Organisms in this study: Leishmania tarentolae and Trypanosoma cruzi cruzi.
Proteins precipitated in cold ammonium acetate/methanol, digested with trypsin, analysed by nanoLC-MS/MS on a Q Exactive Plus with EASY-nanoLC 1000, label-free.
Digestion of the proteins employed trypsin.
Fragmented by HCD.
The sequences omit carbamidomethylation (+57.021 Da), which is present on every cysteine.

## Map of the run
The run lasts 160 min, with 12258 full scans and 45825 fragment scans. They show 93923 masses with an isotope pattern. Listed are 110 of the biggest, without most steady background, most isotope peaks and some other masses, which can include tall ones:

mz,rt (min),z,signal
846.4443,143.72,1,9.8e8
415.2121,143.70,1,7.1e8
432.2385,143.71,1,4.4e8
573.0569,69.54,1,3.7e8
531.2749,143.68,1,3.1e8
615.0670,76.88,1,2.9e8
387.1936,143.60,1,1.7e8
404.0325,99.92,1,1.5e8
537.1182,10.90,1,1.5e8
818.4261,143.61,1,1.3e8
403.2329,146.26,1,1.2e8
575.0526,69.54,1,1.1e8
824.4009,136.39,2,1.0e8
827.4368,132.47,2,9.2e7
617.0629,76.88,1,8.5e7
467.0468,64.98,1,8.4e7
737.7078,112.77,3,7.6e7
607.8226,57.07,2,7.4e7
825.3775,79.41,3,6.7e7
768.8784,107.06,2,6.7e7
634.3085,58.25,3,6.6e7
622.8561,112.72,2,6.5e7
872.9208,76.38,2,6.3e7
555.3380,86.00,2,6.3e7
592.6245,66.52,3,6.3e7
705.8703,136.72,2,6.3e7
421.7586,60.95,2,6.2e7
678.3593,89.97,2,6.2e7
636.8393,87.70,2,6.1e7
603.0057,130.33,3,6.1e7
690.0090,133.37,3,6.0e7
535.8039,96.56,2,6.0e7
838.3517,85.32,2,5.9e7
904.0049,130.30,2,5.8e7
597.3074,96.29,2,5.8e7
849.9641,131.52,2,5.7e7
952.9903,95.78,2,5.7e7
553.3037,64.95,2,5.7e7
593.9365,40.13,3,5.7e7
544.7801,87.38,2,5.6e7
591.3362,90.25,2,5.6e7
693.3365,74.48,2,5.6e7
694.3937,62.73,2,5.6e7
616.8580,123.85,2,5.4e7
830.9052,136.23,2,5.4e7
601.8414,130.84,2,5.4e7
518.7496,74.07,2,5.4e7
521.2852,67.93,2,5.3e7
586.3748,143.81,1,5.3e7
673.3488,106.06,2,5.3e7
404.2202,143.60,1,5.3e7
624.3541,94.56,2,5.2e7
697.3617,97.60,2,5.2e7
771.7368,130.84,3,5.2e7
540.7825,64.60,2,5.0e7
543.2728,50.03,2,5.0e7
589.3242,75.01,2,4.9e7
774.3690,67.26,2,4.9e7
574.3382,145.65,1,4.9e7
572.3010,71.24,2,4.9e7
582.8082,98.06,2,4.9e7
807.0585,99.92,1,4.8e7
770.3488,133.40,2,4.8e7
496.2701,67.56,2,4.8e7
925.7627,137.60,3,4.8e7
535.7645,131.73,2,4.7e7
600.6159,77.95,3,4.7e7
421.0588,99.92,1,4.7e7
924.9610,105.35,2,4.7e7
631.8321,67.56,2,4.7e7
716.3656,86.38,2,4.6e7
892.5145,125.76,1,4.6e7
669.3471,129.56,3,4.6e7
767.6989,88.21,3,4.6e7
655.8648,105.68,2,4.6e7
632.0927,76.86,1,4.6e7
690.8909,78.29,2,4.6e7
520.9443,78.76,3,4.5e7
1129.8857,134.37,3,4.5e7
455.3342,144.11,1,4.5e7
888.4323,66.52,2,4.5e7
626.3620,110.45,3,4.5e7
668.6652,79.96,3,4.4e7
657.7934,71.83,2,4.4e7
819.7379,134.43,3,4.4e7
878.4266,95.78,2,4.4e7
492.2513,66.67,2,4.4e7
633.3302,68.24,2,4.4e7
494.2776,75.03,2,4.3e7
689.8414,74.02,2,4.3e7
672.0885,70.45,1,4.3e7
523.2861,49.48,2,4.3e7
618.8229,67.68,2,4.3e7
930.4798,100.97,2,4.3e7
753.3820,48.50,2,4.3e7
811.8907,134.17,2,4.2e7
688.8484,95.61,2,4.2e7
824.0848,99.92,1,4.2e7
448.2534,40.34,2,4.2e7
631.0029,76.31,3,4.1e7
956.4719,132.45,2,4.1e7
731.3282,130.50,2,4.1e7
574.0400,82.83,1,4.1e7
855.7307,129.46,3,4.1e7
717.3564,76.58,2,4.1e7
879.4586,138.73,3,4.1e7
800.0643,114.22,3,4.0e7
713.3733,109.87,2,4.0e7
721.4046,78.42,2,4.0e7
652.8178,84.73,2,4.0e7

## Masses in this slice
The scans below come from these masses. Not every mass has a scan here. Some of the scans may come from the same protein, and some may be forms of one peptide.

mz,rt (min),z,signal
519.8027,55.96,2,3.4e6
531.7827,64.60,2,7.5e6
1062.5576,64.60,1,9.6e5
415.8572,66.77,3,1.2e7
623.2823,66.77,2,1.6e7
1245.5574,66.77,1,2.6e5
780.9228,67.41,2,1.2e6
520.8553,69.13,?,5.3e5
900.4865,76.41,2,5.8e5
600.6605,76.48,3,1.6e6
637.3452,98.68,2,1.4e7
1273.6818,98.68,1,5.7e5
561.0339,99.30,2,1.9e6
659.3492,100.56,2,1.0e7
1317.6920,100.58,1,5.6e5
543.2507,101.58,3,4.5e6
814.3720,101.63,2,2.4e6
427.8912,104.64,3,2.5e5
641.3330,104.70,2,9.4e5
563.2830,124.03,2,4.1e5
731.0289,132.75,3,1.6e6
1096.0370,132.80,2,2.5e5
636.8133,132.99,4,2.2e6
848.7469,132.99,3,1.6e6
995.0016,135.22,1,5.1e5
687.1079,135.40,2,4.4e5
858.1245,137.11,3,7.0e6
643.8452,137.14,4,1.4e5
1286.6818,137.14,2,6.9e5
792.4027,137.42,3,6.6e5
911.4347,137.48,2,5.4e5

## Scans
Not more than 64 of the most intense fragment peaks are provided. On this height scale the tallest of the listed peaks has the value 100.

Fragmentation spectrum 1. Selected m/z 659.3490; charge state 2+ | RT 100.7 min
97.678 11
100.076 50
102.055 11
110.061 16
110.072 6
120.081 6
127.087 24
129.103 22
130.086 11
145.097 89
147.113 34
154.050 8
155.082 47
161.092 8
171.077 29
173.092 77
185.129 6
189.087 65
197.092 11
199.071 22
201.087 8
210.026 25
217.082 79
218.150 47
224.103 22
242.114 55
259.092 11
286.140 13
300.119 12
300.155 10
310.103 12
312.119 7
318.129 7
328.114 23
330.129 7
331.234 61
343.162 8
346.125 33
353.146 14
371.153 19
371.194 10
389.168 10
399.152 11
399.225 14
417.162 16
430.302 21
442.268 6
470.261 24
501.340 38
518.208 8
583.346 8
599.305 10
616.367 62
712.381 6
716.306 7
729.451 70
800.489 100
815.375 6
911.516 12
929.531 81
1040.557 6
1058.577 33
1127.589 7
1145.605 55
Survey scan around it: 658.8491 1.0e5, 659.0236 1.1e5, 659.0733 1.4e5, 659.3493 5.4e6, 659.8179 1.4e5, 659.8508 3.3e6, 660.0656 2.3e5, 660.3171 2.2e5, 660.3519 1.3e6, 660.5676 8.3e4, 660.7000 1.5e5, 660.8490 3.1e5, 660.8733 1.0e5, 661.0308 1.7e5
Labelled peaks: 800.489 y8+, 145.097 a2+, 929.531 y9+, 217.082 int(SE), 173.092 b2+, 729.451 y7+, 189.087 int(TS), 616.367 y6+, 331.234 y3+, 1145.605 y11+, 242.114 b3-H2O+, 218.150 y2+, 155.082 b2-H2O+, 501.340 y5+, 147.113 y1+, 1058.577 y10+, 346.125 int(SEE), 171.077 int(TS-H2O), 328.114 int(SEE-H2O), 199.071 int(SE-H2O), 129.103 y1-H2O+, 430.302 y4+, 371.153 b4-H2O+, 417.162 int(SEEA), 399.225 int(LDAV), 286.140 int(DAV), 911.516 y9-H2O+, 300.119 int(TSE-H2O), 102.055 immonium E, 130.086 y1-NH3+, 259.092 int(EE), 389.168 b4+, 371.194 int(ALDA), 300.155 int(ALD), 518.208 b5+, 201.087 int(EA), 161.092 int(TS-CO), 1127.589 y11-H2O+, 330.129 int(EEA), 312.119 int(EEA-H2O), 318.129 int(TSE), 185.129 int(AL), 1040.557 y10-H2O+
Call: ATSEEALDAVLAK
ID confidence: almost certain, 99%
Not ruled out: n/a
From: 39S ribosomal protein L28, mitochondrial (LtaPh_3027400, A0A640KN30)

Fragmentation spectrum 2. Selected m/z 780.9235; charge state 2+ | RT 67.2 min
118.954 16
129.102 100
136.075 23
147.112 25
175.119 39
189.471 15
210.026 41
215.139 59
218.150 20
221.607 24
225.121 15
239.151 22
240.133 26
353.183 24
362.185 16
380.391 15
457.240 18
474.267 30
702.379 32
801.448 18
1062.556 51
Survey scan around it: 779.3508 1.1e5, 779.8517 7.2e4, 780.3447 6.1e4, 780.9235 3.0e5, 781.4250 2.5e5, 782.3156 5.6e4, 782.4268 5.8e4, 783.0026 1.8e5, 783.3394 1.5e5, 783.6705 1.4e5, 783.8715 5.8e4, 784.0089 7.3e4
Labelled peaks: 129.102 y1-H2O+, 215.139 a2+, 1062.556 y9+, 702.379 y6+, 474.267 y4+, 147.112 y1+, 353.183 b3-H2O+, 218.150 y2+, 801.448 y7+, 457.240 y4-NH3+, 225.121 b2-H2O+
Call: EIQKNFVLDQQAK
ID confidence: almost certain, 99%
Not ruled out: n/a
From: 39S ribosomal protein L28, mitochondrial (LtaPh_3027400, A0A640KN30)

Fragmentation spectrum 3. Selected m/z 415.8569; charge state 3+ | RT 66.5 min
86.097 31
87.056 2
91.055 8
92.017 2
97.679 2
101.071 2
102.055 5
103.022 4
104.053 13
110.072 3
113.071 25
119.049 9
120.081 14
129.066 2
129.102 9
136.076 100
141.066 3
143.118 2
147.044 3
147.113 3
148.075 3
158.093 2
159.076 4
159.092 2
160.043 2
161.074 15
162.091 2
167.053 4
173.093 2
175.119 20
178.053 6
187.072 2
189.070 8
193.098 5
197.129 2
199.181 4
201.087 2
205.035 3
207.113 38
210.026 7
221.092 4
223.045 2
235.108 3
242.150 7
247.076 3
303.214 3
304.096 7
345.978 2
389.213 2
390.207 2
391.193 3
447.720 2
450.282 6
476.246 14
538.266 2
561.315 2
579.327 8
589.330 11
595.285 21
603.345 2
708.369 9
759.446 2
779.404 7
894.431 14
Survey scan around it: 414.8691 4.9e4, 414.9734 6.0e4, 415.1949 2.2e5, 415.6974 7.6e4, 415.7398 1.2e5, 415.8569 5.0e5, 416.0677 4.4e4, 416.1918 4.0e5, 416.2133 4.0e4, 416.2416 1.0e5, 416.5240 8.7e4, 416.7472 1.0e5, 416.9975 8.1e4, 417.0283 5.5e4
Labelled peaks: 136.076 immonium Y, 175.119 y1+, 161.074 int(GM-CO), 894.431 y7+, 120.081 immonium F, 104.053 immonium M, 708.369 y5+, 579.327 y4+, 189.070 int(GM), 779.404 y6+, 304.096 int(GMD), 450.282 y3+, 102.055 immonium E, 193.098 a2+, 221.092 b2+, 159.076 int(DA-CO), 247.076 int(MD), 303.214 y2+, 187.072 int(DA), 201.087 int(AE), 390.207 y6++, 158.093 y1-NH3+, 561.315 y4-H2O+, 447.720 y7++, 173.093 int(AE-CO)
Call: YGMDAEEFKR
ID confidence: almost certain, 99%
Not ruled out: n/a
From: 39S ribosomal protein L28, mitochondrial (LtaPh_3027400, A0A640KN30)
Likely co-fragmented peptide: AGLLSVDR/2 at m/z 415.74, with 129.066 b2+, 242.150 b3+, 389.213 y3+, 476.246 y4+, 589.330 y5+

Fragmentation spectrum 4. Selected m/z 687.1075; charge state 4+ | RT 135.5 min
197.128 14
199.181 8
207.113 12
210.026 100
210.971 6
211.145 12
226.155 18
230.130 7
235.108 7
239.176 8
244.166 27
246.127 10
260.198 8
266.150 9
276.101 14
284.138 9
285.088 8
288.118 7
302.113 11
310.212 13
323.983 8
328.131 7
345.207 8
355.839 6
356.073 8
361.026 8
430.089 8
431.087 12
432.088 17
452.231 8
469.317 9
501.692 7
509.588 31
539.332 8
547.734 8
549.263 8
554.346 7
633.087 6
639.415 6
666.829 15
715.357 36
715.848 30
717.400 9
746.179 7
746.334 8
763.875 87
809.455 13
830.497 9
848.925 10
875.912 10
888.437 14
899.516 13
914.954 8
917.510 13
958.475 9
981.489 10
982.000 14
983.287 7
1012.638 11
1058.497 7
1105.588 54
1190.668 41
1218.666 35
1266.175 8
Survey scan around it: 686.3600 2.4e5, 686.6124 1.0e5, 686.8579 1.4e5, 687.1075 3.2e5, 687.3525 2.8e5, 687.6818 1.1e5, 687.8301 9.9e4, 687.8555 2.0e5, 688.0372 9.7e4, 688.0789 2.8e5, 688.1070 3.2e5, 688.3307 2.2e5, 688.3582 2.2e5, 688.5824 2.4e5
Labelled peaks: 763.875 y12++, 1105.588 b10+, 1190.668 a11+, 715.357 y11++, 1218.666 b11+, 509.588 y12+++, 666.829 y10++, 276.101 int(SMG), 899.516 b8-H2O+, 917.510 b8+, 848.925 y14++, 717.400 b6+, 830.497 b7+, 452.231 int(PPWA), 1058.497 y8-NH3+, 554.346 b5+
Call: GLINRYISMGLPPWAAWCNRVNR isolated at M+1
ID confidence: highly likely, 90%
Not ruled out: n/a
From: 39S ribosomal protein L28, mitochondrial (LtaPh_3027400, A0A640KN30)

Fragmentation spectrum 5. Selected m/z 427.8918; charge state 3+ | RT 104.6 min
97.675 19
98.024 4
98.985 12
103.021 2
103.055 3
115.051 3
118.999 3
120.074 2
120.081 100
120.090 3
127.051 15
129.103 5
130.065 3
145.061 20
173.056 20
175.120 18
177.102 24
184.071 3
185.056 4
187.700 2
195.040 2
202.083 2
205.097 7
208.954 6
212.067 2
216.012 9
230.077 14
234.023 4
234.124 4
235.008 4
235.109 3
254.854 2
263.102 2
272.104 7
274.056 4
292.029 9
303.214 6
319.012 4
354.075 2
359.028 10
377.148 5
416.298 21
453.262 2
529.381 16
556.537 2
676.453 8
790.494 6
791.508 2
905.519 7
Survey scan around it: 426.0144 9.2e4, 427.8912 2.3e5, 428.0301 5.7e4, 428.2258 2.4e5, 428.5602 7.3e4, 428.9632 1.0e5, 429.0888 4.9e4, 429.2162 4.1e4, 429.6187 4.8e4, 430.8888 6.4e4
Labelled peaks: 120.081 immonium F, 177.102 int(GF-CO), 416.298 y3+, 173.056 b2+, 145.061 a2+, 175.120 y1+, 529.381 y4+, 230.077 b3+, 676.453 y5+, 905.519 y7+, 205.097 int(GF), 303.214 y2+, 790.494 y6+, 377.148 b4+, 115.051 int(GG), 235.109 int(FD-CO), 453.262 y7++, 212.067 b3-H2O+, 263.102 int(FD), 202.083 a3+
Call: DGGFDNFILKR
ID confidence: almost certain, 99%
Not ruled out: n/a
From: 39S ribosomal protein L28, mitochondrial (LtaPh_3027400, A0A640KN30)

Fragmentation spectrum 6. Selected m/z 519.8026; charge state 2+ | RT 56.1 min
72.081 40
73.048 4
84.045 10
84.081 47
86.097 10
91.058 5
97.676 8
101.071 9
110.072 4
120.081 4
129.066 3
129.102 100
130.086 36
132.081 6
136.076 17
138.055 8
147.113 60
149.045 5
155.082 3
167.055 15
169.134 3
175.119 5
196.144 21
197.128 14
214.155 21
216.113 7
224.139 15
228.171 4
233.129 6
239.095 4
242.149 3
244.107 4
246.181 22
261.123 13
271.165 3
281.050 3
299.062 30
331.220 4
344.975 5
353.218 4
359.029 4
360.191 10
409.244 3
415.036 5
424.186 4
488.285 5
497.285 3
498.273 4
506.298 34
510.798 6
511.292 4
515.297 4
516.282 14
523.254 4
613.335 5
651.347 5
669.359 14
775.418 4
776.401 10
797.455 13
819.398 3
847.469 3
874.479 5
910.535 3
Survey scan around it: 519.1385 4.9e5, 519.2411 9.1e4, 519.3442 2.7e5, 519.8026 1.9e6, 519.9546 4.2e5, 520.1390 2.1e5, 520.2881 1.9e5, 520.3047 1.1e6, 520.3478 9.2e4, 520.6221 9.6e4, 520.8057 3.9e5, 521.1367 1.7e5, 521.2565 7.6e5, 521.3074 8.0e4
Labelled peaks: 129.102 y1-H2O+, 147.113 y1+, 84.081 immonium K-NH3, 72.081 immonium V, 130.086 y1-NH3+, 506.298 y4+, 246.181 y2+, 214.155 a2+, 136.076 immonium Y, 224.139 b2-H2O+, 516.282 b4-NH3+, 669.359 y5+, 797.455 y6+, 261.123 int(YP), 360.191 int(PYV), 776.401 b6-NH3+, 84.045 immonium Q-NH3, 86.097 immonium L/I, 101.071 a1+, 510.798 precursor-H2O++, 233.129 int(YP-CO), 613.335 b5-NH3+, 874.479 b7-H2O+, 488.285 y4-H2O+, 353.218 b3-NH3+, 228.171 y2-H2O+, 523.254 int(YPYV), 775.418 b6-H2O+, 515.297 b4-H2O+, 511.292 precursor-NH3++, 424.186 int(YPY), 409.244 y3+, 242.149 b2+, 910.535 y7+
Call: QLKYPYVK
ID confidence: almost certain, 99%
Not ruled out: n/a
From: 39S ribosomal protein L28, mitochondrial (LtaPh_3027400, A0A640KN30)

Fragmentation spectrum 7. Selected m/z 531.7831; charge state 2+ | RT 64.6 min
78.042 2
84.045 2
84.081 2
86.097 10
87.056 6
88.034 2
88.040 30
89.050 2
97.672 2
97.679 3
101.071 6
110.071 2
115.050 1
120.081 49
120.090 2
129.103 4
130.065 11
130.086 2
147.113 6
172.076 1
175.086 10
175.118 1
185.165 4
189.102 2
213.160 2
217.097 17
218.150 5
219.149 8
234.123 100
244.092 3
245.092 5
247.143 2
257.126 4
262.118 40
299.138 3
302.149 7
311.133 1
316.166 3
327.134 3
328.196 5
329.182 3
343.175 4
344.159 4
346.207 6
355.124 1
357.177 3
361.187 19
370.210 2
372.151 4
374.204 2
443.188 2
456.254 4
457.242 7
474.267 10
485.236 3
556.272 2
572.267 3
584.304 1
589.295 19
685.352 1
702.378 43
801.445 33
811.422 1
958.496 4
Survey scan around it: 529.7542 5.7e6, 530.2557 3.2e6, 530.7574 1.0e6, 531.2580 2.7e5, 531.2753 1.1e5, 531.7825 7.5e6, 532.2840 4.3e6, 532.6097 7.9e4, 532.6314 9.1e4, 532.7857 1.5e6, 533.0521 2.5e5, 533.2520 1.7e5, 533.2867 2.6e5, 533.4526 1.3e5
Against scan 2, this peptide measures about 498.28 Da lighter. Shared peaks include that scan's y1+, y2+, y6+ and y7+.
Labelled peaks: 234.123 a2+, 120.081 immonium F, 702.378 y6+, 262.118 b2+, 801.445 y7+, 88.040 immonium D, 589.295 b5+, 361.187 b3+, 86.097 immonium L/I, 474.267 b4+, 219.149 int(FV-CO), 457.242 b4-NH3+, 147.113 y1+, 87.056 a1+, 101.071 immonium Q, 346.207 y3+, 218.150 y2+, 245.092 b2-NH3+, 328.196 y3-H2O+, 129.103 y1-H2O+, 343.175 b3-H2O+, 257.126 int(QQ), 456.254 y4-H2O+, 344.159 b3-NH3+, 185.165 int(VL-CO), 372.151 int(DQQ), 329.182 y3-NH3+, 357.177 int(LDQ), 244.092 int(DQ), 572.267 b5-NH3+, 485.236 int(LDQQ), 84.081 immonium K-NH3, 130.086 y1-NH3+, 84.045 immonium Q-NH3, 213.160 int(VL), 247.143 int(FV), 443.188 int(DQQA), 685.352 y6-NH3+
Call: NFVLDQQAK
ID confidence: almost certain, 99%
Not ruled out: n/a
From: 39S ribosomal protein L28, mitochondrial (LtaPh_3027400, A0A640KN30)

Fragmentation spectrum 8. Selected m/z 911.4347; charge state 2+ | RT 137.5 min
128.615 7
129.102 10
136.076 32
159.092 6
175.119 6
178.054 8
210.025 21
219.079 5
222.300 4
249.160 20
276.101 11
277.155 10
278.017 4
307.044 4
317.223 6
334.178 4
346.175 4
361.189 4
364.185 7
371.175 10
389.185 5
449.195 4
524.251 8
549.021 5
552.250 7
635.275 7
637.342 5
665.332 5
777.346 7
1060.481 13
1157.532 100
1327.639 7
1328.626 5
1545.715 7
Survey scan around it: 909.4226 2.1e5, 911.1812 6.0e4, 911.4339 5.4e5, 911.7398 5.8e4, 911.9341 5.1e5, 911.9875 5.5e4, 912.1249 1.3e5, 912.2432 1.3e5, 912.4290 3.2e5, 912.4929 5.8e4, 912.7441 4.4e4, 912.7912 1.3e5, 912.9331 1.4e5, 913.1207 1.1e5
Labelled peaks: 1157.532 y9+, 136.076 immonium Y, 249.160 a2+, 1060.481 y8+, 276.101 int(SMG), 277.155 b2+, 524.251 a5+, 552.250 b5+, 777.346 y6+, 1545.715 y13+, 364.185 b3+, 1327.639 y11+, 635.275 y4+, 175.119 y1+, 159.092 immonium W, 665.332 b6+, 219.079 int(SM), 637.342 a6+, 389.185 int(ISMG), 346.175 b3-H2O+, 449.195 y3+
Call: YISMGLPPWAAWCNR
ID confidence: almost certain, 99%
Not ruled out: n/a
From: 39S ribosomal protein L28, mitochondrial (LtaPh_3027400, A0A640KN30)

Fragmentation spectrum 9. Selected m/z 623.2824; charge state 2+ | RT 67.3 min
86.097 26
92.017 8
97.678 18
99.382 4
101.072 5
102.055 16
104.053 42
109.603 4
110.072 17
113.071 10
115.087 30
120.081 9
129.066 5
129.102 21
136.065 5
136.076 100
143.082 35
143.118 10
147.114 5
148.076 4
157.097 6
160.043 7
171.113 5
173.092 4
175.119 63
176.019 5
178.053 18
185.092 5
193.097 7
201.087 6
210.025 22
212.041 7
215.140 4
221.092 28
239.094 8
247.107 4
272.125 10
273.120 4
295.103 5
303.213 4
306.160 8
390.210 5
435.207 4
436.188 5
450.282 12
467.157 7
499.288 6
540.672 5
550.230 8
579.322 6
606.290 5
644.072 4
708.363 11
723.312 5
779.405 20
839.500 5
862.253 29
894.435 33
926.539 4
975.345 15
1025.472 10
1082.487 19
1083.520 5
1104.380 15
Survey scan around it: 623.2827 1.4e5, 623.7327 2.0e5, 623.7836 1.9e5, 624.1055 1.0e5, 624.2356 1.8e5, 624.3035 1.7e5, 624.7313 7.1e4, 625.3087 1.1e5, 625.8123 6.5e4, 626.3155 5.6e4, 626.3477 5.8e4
Same neutral mass as scan 3, in a different charge state. Shared peaks include scan 3's y1+, y2+, y3+, y4+, y5+, y6+, y6++ and y7+.
Labelled peaks: 136.076 immonium Y, 175.119 y1+, 104.053 immonium M, 894.435 y7+, 221.092 b2+, 779.405 y6+, 1082.487 y9+, 102.055 immonium E, 450.282 y3+, 708.363 y5+, 1025.472 y8+, 120.081 immonium F, 193.097 a2+, 467.157 b4+, 579.322 y4+, 201.087 int(AE), 390.210 y6++, 303.213 y2+, 173.092 int(AE-CO)
Call: YGMDAEEFKR
ID confidence: almost certain, 99%
Not ruled out: n/a
From: 39S ribosomal protein L28, mitochondrial (LtaPh_3027400, A0A640KN30)

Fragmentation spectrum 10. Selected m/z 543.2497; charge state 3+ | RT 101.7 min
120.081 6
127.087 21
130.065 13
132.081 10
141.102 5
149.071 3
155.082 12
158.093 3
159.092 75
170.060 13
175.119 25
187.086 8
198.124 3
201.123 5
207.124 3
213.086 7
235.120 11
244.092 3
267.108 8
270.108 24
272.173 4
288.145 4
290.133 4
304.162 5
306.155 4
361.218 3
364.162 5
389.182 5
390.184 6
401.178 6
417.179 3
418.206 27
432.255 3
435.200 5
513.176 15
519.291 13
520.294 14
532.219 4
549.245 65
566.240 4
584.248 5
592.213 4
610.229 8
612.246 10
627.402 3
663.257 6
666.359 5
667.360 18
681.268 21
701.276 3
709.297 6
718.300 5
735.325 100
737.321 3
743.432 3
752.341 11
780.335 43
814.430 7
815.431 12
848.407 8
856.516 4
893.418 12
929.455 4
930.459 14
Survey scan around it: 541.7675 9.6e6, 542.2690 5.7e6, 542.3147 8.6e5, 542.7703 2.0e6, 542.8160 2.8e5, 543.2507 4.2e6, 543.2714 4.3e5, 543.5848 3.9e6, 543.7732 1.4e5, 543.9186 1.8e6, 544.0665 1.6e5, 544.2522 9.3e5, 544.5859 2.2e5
Labelled peaks: 735.325 y5+, 159.092 immonium W, 549.245 y4+, 780.335 b7+, 418.206 y3+, 175.119 y1+, 681.268 b6+, 513.176 int(HEMD), 930.459 y7-NH3+, 893.418 b8+, 752.341 a7+, 235.120 int(PH), 848.407 y6+, 267.108 int(HE), 610.229 int(PHEMD), 709.297 int(PHEMDV), 401.178 y3-NH3+, 663.257 b6-H2O+, 435.200 b4+, 364.162 int(PHE), 141.102 a2+, 304.162 y2+, 718.300 y5-NH3+, 306.155 b3+, 288.145 b3-H2O+, 532.219 y4-NH3+, 566.240 b5+, 244.092 int(NE), 158.093 y1-NH3+, 207.124 int(PH-CO)
Call: APHEMDVIWMNER
ID confidence: almost certain, 99%
Not ruled out: n/a
From: 39S ribosomal protein L28, mitochondrial (LtaPh_3027400, A0A640KN30)
Likely co-fragmented peptide: GPDFFSAVSR/2 at m/z 541.77, with 155.082 b2+, 270.108 b3+, 361.218 y3+, 417.179 b4+, 432.255 y4+, 519.291 y5+, 666.359 y6+

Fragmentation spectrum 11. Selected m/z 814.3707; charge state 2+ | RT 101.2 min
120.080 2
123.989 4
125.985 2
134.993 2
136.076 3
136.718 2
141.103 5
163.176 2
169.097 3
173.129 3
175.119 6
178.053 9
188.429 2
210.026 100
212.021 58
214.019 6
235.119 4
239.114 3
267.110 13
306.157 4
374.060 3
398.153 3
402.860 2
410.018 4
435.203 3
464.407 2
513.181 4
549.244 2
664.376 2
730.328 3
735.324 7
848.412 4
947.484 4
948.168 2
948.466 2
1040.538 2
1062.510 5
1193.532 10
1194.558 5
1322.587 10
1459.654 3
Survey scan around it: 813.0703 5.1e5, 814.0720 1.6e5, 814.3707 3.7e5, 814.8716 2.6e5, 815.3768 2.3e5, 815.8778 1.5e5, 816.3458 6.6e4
The same neutral mass as scan 10, in a different charge state and at about the same time. The peaks in common include scan 10's b3+, b4+, y1+, y4+, y5+ and y6+.
Labelled peaks: 1322.587 y10+, 1193.532 y9+, 735.324 y5+, 175.119 y1+, 1062.510 y8+, 141.103 a2+, 848.412 y6+, 947.484 y7+, 513.181 int(HEMD), 306.157 b3+, 169.097 b2+, 1459.654 y11+, 398.153 int(HEM), 435.203 b4+, 730.328 y11++, 549.244 y4+
Call: APHEMDVIWMNER
ID confidence: almost certain, 99%
Not ruled out: n/a
From: 39S ribosomal protein L28, mitochondrial (LtaPh_3027400, A0A640KN30)

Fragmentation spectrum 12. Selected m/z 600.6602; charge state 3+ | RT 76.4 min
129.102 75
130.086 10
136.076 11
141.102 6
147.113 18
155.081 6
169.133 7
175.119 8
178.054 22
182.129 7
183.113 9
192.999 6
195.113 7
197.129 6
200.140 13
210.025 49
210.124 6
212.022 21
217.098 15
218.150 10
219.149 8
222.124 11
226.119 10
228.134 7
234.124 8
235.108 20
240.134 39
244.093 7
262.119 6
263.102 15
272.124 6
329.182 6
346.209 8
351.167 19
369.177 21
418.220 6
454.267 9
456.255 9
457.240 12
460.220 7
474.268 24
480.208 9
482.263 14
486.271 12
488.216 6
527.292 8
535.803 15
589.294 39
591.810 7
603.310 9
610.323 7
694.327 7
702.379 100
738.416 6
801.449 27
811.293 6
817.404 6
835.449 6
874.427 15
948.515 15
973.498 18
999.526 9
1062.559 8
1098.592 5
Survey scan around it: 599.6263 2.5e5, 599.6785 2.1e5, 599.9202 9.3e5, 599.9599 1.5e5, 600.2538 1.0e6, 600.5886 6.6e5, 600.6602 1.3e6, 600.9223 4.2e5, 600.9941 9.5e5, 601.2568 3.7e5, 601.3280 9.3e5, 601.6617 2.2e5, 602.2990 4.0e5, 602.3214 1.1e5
Compared with scan 2, this peptide measures about 239.13 Da heavier. Recurring here: scan 2's y1+, y2+, y4+, y6+, y7+ and y9+.
Labelled peaks: 702.379 y6+, 129.102 y1-H2O+, 240.134 b2+, 589.294 y5+, 801.449 y7+, 474.268 y4+, 369.177 b3+, 351.167 b3-H2O+, 147.113 y1+, 948.515 y8+, 482.263 b4+, 200.140 y2-H2O+, 457.240 y4-NH3+, 222.124 b2-H2O+, 130.086 y1-NH3+, 218.150 y2+, 456.255 y4-H2O+, 999.526 b8+, 454.267 a4+, 1062.559 y9+, 346.209 y3+, 234.124 int(NF-CO), 244.093 int(DQ), 610.323 b5+, 738.416 b6+, 418.220 b7-NH3++, 329.182 y3-NH3+, 262.119 int(NF), 1098.592 b9+
Call: (-17.03)-QKEIQKNFVLDQQAK
ID confidence: almost certain, 99%
Not ruled out: n/a
From: 39S ribosomal protein L28, mitochondrial (LtaPh_3027400, A0A640KN30)

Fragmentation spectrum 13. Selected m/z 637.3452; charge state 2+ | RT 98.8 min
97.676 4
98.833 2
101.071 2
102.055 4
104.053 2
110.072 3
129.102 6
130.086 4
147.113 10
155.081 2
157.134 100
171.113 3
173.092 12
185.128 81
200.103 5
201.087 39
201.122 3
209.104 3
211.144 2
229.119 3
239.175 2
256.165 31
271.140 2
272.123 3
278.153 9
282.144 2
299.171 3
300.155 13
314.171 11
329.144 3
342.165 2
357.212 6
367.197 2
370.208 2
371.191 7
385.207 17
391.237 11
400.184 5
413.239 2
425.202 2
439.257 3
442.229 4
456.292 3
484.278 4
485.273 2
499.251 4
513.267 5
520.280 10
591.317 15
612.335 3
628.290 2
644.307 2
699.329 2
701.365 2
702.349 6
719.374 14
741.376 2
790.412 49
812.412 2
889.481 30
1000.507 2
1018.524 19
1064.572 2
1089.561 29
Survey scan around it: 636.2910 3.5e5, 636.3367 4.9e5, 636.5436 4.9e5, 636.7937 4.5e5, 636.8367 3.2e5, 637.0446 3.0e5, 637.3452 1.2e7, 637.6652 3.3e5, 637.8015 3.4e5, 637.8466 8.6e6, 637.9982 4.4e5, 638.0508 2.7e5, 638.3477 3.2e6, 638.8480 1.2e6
Labelled peaks: 157.134 a2+, 185.128 b2+, 790.412 y7+, 201.087 int(AE), 256.165 b3+, 889.481 y8+, 1089.561 y10+, 1018.524 y9+, 385.207 b4+, 591.317 y5+, 719.374 y6+, 300.155 int(AEV), 173.092 int(AE-CO), 314.171 int(LAE), 391.237 y3+, 147.113 y1+, 520.280 y4+, 278.153 y2+, 371.191 int(AEVA), 702.349 y6-NH3+, 357.212 a4+, 129.102 y1-H2O+, 400.184 int(AQAE), 200.103 int(AQ), 130.086 y1-NH3+, 102.055 immonium E, 484.278 b5+, 442.229 int(QAEL), 201.122 int(EV-CO), 329.144 int(QAE), 171.113 int(VA), 299.171 int(VAQ), 229.119 int(EV), 701.365 y6-H2O+, 271.140 int(AQA), 104.053 immonium M, 1000.507 y9-H2O+, 413.239 int(LAEV), 282.144 int(AEV-H2O), 367.197 b4-H2O+, 370.208 int(VAQA), 101.071 immonium Q
Call: ALAEVAQAELMK
ID confidence: almost certain, 99%
Not ruled out: n/a
From: 39S ribosomal protein L28, mitochondrial (LtaPh_3027400, A0A640KN30)

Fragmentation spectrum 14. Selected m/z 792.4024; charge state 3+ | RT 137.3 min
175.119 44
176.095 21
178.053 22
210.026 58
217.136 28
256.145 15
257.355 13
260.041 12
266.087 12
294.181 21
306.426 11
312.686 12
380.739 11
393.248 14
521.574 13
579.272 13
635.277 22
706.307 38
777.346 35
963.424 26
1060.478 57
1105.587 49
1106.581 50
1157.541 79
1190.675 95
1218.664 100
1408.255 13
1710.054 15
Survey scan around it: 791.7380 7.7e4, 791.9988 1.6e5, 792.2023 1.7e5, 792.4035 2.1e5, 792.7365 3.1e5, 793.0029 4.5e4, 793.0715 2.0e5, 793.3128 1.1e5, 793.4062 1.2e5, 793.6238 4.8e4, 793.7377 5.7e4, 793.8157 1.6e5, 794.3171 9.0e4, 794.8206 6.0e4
Against scan 8, this peptide measures about 553.33 Da heavier. Recurring here: scan 8's y1+, y4+, y6+, y8+ and y9+. Moved by the same mass: that scan's b5+ to 1105.587 (b10+ here), b6+ to 1218.664 (b11+ here).
Labelled peaks: 1218.664 b11+, 1190.675 a11+, 1157.541 y9+, 1060.478 y8+, 1106.581 b10+ M+1, 1105.587 b10+, 175.119 y1+, 706.307 y5+, 777.346 y6+, 963.424 y7+, 635.277 y4+, 579.272 y9++
Call: GLINRYISMGLPPWAAWCNR
ID confidence: highly likely, 90%
Not ruled out: n/a
From: 39S ribosomal protein L28, mitochondrial (LtaPh_3027400, A0A640KN30)

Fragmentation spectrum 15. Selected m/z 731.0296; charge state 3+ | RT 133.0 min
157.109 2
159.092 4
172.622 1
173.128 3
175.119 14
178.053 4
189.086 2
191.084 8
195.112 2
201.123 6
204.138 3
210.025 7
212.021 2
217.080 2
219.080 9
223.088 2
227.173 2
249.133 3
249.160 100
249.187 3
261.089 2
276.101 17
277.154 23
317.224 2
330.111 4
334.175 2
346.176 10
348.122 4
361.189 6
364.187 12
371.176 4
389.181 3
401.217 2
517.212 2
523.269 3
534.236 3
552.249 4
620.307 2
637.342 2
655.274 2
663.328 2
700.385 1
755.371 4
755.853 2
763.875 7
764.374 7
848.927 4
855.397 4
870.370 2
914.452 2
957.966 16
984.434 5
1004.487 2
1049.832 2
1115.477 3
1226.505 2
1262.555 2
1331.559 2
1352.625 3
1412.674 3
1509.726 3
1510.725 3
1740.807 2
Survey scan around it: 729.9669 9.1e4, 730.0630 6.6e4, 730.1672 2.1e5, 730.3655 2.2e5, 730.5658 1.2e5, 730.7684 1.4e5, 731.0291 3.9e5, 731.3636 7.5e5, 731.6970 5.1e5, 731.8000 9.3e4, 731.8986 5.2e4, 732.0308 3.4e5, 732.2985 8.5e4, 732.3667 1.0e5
Compared with scan 8, the neutral mass is about 369.21 Da heavier. Shared peaks include that scan's b2+, b3+, b5+ and y1+. Shifted by that mass: scan 8's y4+ to 1004.487 (y7+ here).
Labelled peaks: 249.160 a2+, 277.154 b2+, 276.101 int(SMG), 957.966 y16++, 175.119 y1+, 364.187 b3+, 346.176 b3-H2O+, 219.080 int(SM), 191.084 int(SM-CO), 764.374 y12++ M+1, 763.875 y12++, 201.123 int(IS), 848.927 y14++, 552.249 b5+, 159.092 immonium W, 1510.725 y12-NH3+ M+1, 523.269 int(PPWAA), 173.128 int(IS-CO), 534.236 b5-H2O+, 1509.726 y12-NH3+, 1412.674 y11-NH3+, 914.452 y15++, 1004.487 y7+, 157.109 y1-H2O+, 195.112 int(PP)
Call: YISMGLPPWAAWCNRVNR
ID confidence: highly likely, 90%
Not ruled out: n/a
From: 39S ribosomal protein L28, mitochondrial (LtaPh_3027400, A0A640KN30)

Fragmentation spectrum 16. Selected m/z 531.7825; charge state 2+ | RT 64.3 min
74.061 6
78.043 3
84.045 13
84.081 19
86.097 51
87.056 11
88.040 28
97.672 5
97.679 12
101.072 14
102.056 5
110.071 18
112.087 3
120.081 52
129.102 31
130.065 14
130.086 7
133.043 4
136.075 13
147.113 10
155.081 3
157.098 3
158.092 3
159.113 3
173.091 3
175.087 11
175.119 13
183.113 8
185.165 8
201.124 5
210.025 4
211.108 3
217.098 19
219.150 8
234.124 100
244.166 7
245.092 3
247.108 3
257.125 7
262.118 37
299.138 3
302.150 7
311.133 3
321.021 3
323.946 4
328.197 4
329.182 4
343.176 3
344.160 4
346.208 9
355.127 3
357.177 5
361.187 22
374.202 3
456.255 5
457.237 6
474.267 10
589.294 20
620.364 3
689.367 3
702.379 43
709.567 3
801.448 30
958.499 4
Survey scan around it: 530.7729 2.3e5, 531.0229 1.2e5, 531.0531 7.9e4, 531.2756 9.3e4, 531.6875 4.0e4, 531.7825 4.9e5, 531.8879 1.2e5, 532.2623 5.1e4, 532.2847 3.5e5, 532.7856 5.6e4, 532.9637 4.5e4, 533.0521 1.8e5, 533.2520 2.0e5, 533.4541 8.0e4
Same precursor as scan 7 and at about the same time. Shared peaks include scan 7's b2+, b3+, b4+, b5+, y1+, y3+, y6+ and y7+.
Labelled peaks: 234.124 a2+, 120.081 immonium F, 86.097 immonium L/I, 702.379 y6+, 262.118 b2+, 129.102 y1-H2O+, 801.448 y7+, 88.040 immonium D, 361.187 b3+, 589.294 b5+, 84.081 immonium K-NH3, 101.072 immonium Q, 84.045 immonium Q-NH3, 87.056 a1+, 147.113 y1+, 474.267 b4+, 346.208 y3+, 130.086 y1-NH3+, 257.125 int(QQ), 357.177 int(LDQ), 456.255 b4-H2O+, 201.124 y2-NH3+, 329.182 y3-NH3+, 344.160 b3-NH3+, 328.197 y3-H2O+, 245.092 b2-NH3+, 343.176 b3-H2O+
Call: NFVLDQQAK
ID confidence: almost certain, 99%
Not ruled out: n/a
From: 39S ribosomal protein L28, mitochondrial (LtaPh_3027400, A0A640KN30)

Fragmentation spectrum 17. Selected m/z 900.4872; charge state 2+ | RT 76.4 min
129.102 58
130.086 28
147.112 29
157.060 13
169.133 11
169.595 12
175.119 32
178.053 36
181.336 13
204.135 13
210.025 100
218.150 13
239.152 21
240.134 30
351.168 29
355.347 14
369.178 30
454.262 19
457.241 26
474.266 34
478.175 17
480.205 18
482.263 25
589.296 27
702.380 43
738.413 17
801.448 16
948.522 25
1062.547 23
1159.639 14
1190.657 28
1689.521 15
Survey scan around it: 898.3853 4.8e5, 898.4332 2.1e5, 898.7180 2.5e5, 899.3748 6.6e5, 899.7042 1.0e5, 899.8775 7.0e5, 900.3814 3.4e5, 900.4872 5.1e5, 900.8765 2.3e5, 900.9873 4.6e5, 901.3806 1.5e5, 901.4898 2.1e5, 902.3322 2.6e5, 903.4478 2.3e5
The same neutral mass as scan 12, at another charge and at about the same time. Recurring here: that scan's y1+, y2+, y4+, y5+, y6+, y7+, y8+ and y9+.
Labelled peaks: 129.102 y1-H2O+, 702.380 y6+, 474.266 y4+, 240.134 b2+, 369.178 b3+, 351.168 b3-H2O+, 147.112 y1+, 1190.657 y10+, 130.086 y1-NH3+, 589.296 y5+, 457.241 y4-NH3+, 482.263 b4+, 948.522 y8+, 1062.547 y9+, 738.413 b6+, 801.448 y7+, 218.150 y2+
Call: (-17.03)-QKEIQKNFVLDQQAK
ID confidence: almost certain, 99%
Not ruled out: n/a
From: 39S ribosomal protein L28, mitochondrial (LtaPh_3027400, A0A640KN30)

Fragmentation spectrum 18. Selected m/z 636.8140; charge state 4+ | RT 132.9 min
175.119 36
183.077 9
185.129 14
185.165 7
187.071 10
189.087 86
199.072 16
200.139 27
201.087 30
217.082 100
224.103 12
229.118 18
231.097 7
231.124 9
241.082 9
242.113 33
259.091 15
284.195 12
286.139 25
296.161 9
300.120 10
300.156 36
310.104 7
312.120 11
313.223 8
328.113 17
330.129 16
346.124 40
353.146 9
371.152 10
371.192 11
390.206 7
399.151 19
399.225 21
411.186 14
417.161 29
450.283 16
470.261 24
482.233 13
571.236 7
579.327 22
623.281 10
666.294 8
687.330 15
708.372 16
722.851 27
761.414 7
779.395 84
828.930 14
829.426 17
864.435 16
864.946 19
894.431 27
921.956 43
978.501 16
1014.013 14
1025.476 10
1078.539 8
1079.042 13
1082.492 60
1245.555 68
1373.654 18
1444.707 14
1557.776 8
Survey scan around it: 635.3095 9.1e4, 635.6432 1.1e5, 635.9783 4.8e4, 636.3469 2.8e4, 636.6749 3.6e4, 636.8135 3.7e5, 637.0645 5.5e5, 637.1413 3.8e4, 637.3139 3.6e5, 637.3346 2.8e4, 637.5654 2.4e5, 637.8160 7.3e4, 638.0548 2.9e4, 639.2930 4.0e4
Compared with scan 1, this peptide measures about 1226.54 Da heavier. Shifted by that mass: that scan's y1+ to 1373.654 (y11+ here), y2+ to 1444.707 (y12+ here), y3+ to 1557.776 (y13+ here).
Labelled peaks: 217.082 int(SE), 189.087 int(TS), 779.395 y6+, 1245.555 y10+, 1082.492 y9+, 921.956 y16++, 346.124 int(SEE), 300.156 int(ALD), 175.119 y1+, 242.113 b3-H2O+, 201.087 int(EA), 417.161 int(SEEA), 894.431 y7+, 200.139 int(AK), 722.851 y12++, 286.139 int(DAV), 579.327 y4+, 399.225 int(LDAV), 1373.654 y11+, 229.118 int(LD), 328.113 int(SEE-H2O), 829.426 y14++ M+1, 708.372 y5+, 978.501 y17++, 199.072 int(SE-H2O), 450.283 y3+, 864.435 y15++, 330.129 int(EEA), 259.091 int(EE), 687.330 y11++, 828.930 y14++, 185.129 int(AL), 1444.707 y12+, 1014.013 y18++, 1079.042 y19++ M+1, 482.233 y12+++, 284.195 int(AVL), 371.192 int(ALDA), 312.120 int(EEA-H2O), 371.152 b4-H2O+, 187.071 int(DA), 1025.476 y8+, 623.281 y10++, 241.082 int(EE-H2O), 183.077 int(EA-H2O), 313.223 int(LAK), 1557.776 y13+, 1078.539 y19++, 390.206 y6++, 231.097 int(EE-CO), 571.236 b6-H2O+
Call: ATSEEALDAVLAKYGMDAEEFKR
ID confidence: almost certain, 99%
Not ruled out: n/a
From: 39S ribosomal protein L28, mitochondrial (LtaPh_3027400, A0A640KN30)

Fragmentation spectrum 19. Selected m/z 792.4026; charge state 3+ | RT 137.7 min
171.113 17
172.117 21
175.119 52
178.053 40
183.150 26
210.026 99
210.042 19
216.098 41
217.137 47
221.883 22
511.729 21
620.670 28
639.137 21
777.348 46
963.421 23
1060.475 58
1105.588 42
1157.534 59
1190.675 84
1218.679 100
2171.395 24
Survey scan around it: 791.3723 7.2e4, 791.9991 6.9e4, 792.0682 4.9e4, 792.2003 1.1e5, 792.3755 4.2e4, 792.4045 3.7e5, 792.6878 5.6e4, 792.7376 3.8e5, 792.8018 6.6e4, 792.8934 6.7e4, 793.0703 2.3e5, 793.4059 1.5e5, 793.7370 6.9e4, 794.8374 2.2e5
The same precursor as scan 14 and at about the same time. Recurring here: scan 14's b10+, b11+, y1+, y6+, y7+, y8+ and y9+.
Labelled peaks: 1218.679 b11+, 1190.675 a11+, 1157.534 y9+, 1060.475 y8+, 175.119 y1+, 777.348 y6+, 1105.588 b10+, 963.421 y7+, 171.113 b2+
Call: GLINRYISMGLPPWAAWCNR
ID confidence: highly likely, 90%
Not ruled out: n/a
From: 39S ribosomal protein L28, mitochondrial (LtaPh_3027400, A0A640KN30)

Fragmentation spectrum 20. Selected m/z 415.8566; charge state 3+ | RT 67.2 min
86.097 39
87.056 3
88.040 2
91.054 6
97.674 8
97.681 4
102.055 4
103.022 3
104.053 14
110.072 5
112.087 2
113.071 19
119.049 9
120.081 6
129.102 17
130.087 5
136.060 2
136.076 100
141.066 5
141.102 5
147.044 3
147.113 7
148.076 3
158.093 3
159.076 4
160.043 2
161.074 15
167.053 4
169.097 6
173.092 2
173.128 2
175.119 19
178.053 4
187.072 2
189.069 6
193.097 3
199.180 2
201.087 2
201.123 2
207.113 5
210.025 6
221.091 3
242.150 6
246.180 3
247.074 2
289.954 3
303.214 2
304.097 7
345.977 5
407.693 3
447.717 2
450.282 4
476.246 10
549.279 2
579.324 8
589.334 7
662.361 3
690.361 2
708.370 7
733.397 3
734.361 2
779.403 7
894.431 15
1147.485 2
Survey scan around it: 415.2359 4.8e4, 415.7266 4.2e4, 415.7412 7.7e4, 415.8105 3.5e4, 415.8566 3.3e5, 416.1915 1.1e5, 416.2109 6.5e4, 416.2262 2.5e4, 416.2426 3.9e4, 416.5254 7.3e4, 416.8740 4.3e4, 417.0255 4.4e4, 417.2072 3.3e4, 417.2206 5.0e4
Same precursor as scan 3. Recurring here: that scan's y1+, y2+, y3+, y4+, y5+, y6+, y7+ and y7++.
Labelled peaks: 136.076 immonium Y, 175.119 y1+, 161.074 int(GM-CO), 894.431 y7+, 104.053 immonium M, 579.324 y4+, 304.097 int(GMD), 708.370 y5+, 779.403 y6+, 120.081 immonium F, 189.069 int(GM), 159.076 int(DA-CO), 450.282 y3+, 102.055 immonium E, 193.097 a2+, 221.091 b2+, 158.093 y1-NH3+, 173.092 int(AE-CO), 187.072 int(DA), 690.361 y5-H2O+, 201.087 int(AE), 247.074 int(MD), 303.214 y2+, 88.040 immonium D, 447.717 y7++, 112.087 immonium R-NH3
Call: YGMDAEEFKR
ID confidence: almost certain, 99%
Not ruled out: n/a
From: 39S ribosomal protein L28, mitochondrial (LtaPh_3027400, A0A640KN30)

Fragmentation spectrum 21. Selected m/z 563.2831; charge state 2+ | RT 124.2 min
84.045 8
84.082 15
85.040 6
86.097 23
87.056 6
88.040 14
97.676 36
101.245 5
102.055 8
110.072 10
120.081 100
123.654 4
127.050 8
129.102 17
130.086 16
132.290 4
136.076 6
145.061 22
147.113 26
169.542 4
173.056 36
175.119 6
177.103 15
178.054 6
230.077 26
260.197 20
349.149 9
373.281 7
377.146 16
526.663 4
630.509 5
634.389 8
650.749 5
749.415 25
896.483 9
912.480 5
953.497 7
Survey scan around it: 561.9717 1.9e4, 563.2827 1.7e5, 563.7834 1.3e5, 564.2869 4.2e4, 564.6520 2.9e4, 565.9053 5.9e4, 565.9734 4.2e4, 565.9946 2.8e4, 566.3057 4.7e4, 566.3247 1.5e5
Relative to scan 5, this peptide measures about 156.10 Da lighter. Recurring here: that scan's b2+, b3+ and b4+. Shifted by that mass: scan 5's y2+ to 147.113 (y1+ here), y3+ to 260.197 (y2+ here), y4+ to 373.281 (y3+ here), y6+ to 634.389 (y5+ here), y7+ to 749.415 (y6+ here).
Labelled peaks: 120.081 immonium F, 173.056 b2+, 147.113 y1+, 230.077 b3+, 749.415 y6+, 86.097 immonium L/I, 145.061 a2+, 260.197 y2+, 129.102 y1-H2O+, 130.086 y1-NH3+, 377.146 b4+, 84.082 immonium K-NH3, 88.040 a1+, 349.149 a4+, 896.483 y7+, 634.389 y5+, 953.497 y8+, 373.281 y3+, 87.056 immonium N
Call: DGGFDNFILK
ID confidence: almost certain, 99%
Not ruled out: n/a
From: 39S ribosomal protein L28, mitochondrial (LtaPh_3027400, A0A640KN30)

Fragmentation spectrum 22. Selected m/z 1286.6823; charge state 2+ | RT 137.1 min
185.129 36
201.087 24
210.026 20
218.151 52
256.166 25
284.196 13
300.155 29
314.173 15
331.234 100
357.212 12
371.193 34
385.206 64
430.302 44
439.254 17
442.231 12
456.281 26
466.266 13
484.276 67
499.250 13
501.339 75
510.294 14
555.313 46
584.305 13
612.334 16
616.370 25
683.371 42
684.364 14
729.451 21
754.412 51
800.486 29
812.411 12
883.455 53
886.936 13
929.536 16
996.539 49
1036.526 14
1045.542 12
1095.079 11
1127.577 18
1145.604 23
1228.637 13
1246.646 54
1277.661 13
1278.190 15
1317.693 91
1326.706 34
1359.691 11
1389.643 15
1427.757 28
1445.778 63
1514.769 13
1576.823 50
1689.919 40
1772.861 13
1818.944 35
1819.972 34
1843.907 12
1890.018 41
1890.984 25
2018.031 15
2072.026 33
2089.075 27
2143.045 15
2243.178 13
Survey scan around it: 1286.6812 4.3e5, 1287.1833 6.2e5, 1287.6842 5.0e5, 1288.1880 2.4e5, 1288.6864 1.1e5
Against scan 1, this peptide measures about 1254.67 Da heavier. The peaks in common include scan 1's y3+, y4+, y5+, y6+, y7+, y8+, y9+ and y11+. Shifted by that mass: scan 1's b2+ to 1427.757 (b14+ here), b5+ to 1772.861 (b17+ here).
Labelled peaks: 331.234 y3+, 1317.693 y13+, 501.339 y5+, 484.276 b5+, 385.206 b4+, 1445.778 y14+, 1246.646 y12+, 883.455 b9+, 218.151 y2+, 754.412 b8+, 1576.823 y15+, 996.539 b10+, 555.313 b6+, 430.302 y4+, 683.371 b7+, 1890.018 y18+, 1689.919 y16+, 185.129 b2+, 1818.944 y17+, 1326.706 b13+, 371.193 int(AEVA), 2072.026 b20+, 800.486 y8+, 300.155 int(AEV), 1427.757 b14+, 2089.075 y20+, 456.281 a5+, 256.166 b3+, 616.370 y6+, 201.087 int(AE), 1145.604 y11+, 729.451 y7+, 1127.577 b11+, 929.536 y9+, 1278.190 precursor-NH3++, 2143.045 b21+, 2018.031 y19+, 314.173 int(LAE), 1036.526 b20++, 466.266 b5-H2O+, 886.936 b17++, 1228.637 y12-H2O+, 1514.769 b15+, 1277.661 precursor-H2O++, 284.196 int(AVL), 1772.861 b17+, 442.231 int(QAEL), 1843.907 b18+, 357.212 a4+
Call: ALAEVAQAELMKATSEEALDAVLAK
ID confidence: almost certain, 99%
Not ruled out: n/a
From: 39S ribosomal protein L28, mitochondrial (LtaPh_3027400, A0A640KN30)

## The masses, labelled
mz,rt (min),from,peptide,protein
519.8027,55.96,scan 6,QLKYPYVK,"39S ribosomal protein L28, mitochondrial (A0A640KN30)"
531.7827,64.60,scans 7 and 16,NFVLDQQAK,"39S ribosomal protein L28, mitochondrial (A0A640KN30)"
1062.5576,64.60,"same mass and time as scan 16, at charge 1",NFVLDQQAK,"39S ribosomal protein L28, mitochondrial (A0A640KN30)"
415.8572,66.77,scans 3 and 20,YGMDAEEFKR,"39S ribosomal protein L28, mitochondrial (A0A640KN30)"
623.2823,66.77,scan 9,YGMDAEEFKR,"39S ribosomal protein L28, mitochondrial (A0A640KN30)"
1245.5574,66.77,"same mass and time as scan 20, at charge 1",YGMDAEEFKR,"39S ribosomal protein L28, mitochondrial (A0A640KN30)"
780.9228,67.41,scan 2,EIQKNFVLDQQAK,"39S ribosomal protein L28, mitochondrial (A0A640KN30)"
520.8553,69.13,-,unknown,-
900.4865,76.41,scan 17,(-17.03)-QKEIQKNFVLDQQAK,"39S ribosomal protein L28, mitochondrial (A0A640KN30)"
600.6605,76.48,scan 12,(-17.03)-QKEIQKNFVLDQQAK,"39S ribosomal protein L28, mitochondrial (A0A640KN30)"
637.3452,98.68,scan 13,ALAEVAQAELMK,"39S ribosomal protein L28, mitochondrial (A0A640KN30)"
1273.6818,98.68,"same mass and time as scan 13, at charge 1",ALAEVAQAELMK,"39S ribosomal protein L28, mitochondrial (A0A640KN30)"
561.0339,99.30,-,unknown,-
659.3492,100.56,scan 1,ATSEEALDAVLAK,"39S ribosomal protein L28, mitochondrial (A0A640KN30)"
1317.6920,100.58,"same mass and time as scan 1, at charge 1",ATSEEALDAVLAK,"39S ribosomal protein L28, mitochondrial (A0A640KN30)"
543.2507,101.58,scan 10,APHEMDVIWMNER,"39S ribosomal protein L28, mitochondrial (A0A640KN30)"
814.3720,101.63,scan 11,APHEMDVIWMNER,"39S ribosomal protein L28, mitochondrial (A0A640KN30)"
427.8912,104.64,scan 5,DGGFDNFILKR,"39S ribosomal protein L28, mitochondrial (A0A640KN30)"
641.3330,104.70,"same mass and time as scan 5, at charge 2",DGGFDNFILKR,"39S ribosomal protein L28, mitochondrial (A0A640KN30)"
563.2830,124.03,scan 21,DGGFDNFILK,"39S ribosomal protein L28, mitochondrial (A0A640KN30)"
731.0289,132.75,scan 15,YISMGLPPWAAWCNRVNR,"39S ribosomal protein L28, mitochondrial (A0A640KN30)"
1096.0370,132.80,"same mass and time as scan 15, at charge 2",YISMGLPPWAAWCNRVNR,"39S ribosomal protein L28, mitochondrial (A0A640KN30)"
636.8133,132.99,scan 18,ATSEEALDAVLAKYGMDAEEFKR,"39S ribosomal protein L28, mitochondrial (A0A640KN30)"
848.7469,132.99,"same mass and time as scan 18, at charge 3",ATSEEALDAVLAKYGMDAEEFKR,"39S ribosomal protein L28, mitochondrial (A0A640KN30)"
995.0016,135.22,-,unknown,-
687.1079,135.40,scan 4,GLINRYISMGLPPWAAWCNRVNR isolated at M+1,"39S ribosomal protein L28, mitochondrial (A0A640KN30)"
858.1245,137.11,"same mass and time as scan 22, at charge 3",ALAEVAQAELMKATSEEALDAVLAK,"39S ribosomal protein L28, mitochondrial (A0A640KN30)"
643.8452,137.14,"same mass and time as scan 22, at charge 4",ALAEVAQAELMKATSEEALDAVLAK,"39S ribosomal protein L28, mitochondrial (A0A640KN30)"
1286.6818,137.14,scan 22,ALAEVAQAELMKATSEEALDAVLAK,"39S ribosomal protein L28, mitochondrial (A0A640KN30)"
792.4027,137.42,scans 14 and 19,GLINRYISMGLPPWAAWCNR,"39S ribosomal protein L28, mitochondrial (A0A640KN30)"
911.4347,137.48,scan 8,YISMGLPPWAAWCNR,"39S ribosomal protein L28, mitochondrial (A0A640KN30)"

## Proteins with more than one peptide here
- Scans 1, 2, 3, 4, 5, 6, 7, 8, 9, 10, 11, 12, 13, 14, 15, 16, 17, 18, 19, 20, 21 and 22: 16 peptides of 39S ribosomal protein L28, mitochondrial (LtaPh_3027400, A0A640KN30). These scans cover residues 29-51, 69-81, 98-105, 133-143 and 164-213 of its 234 residues.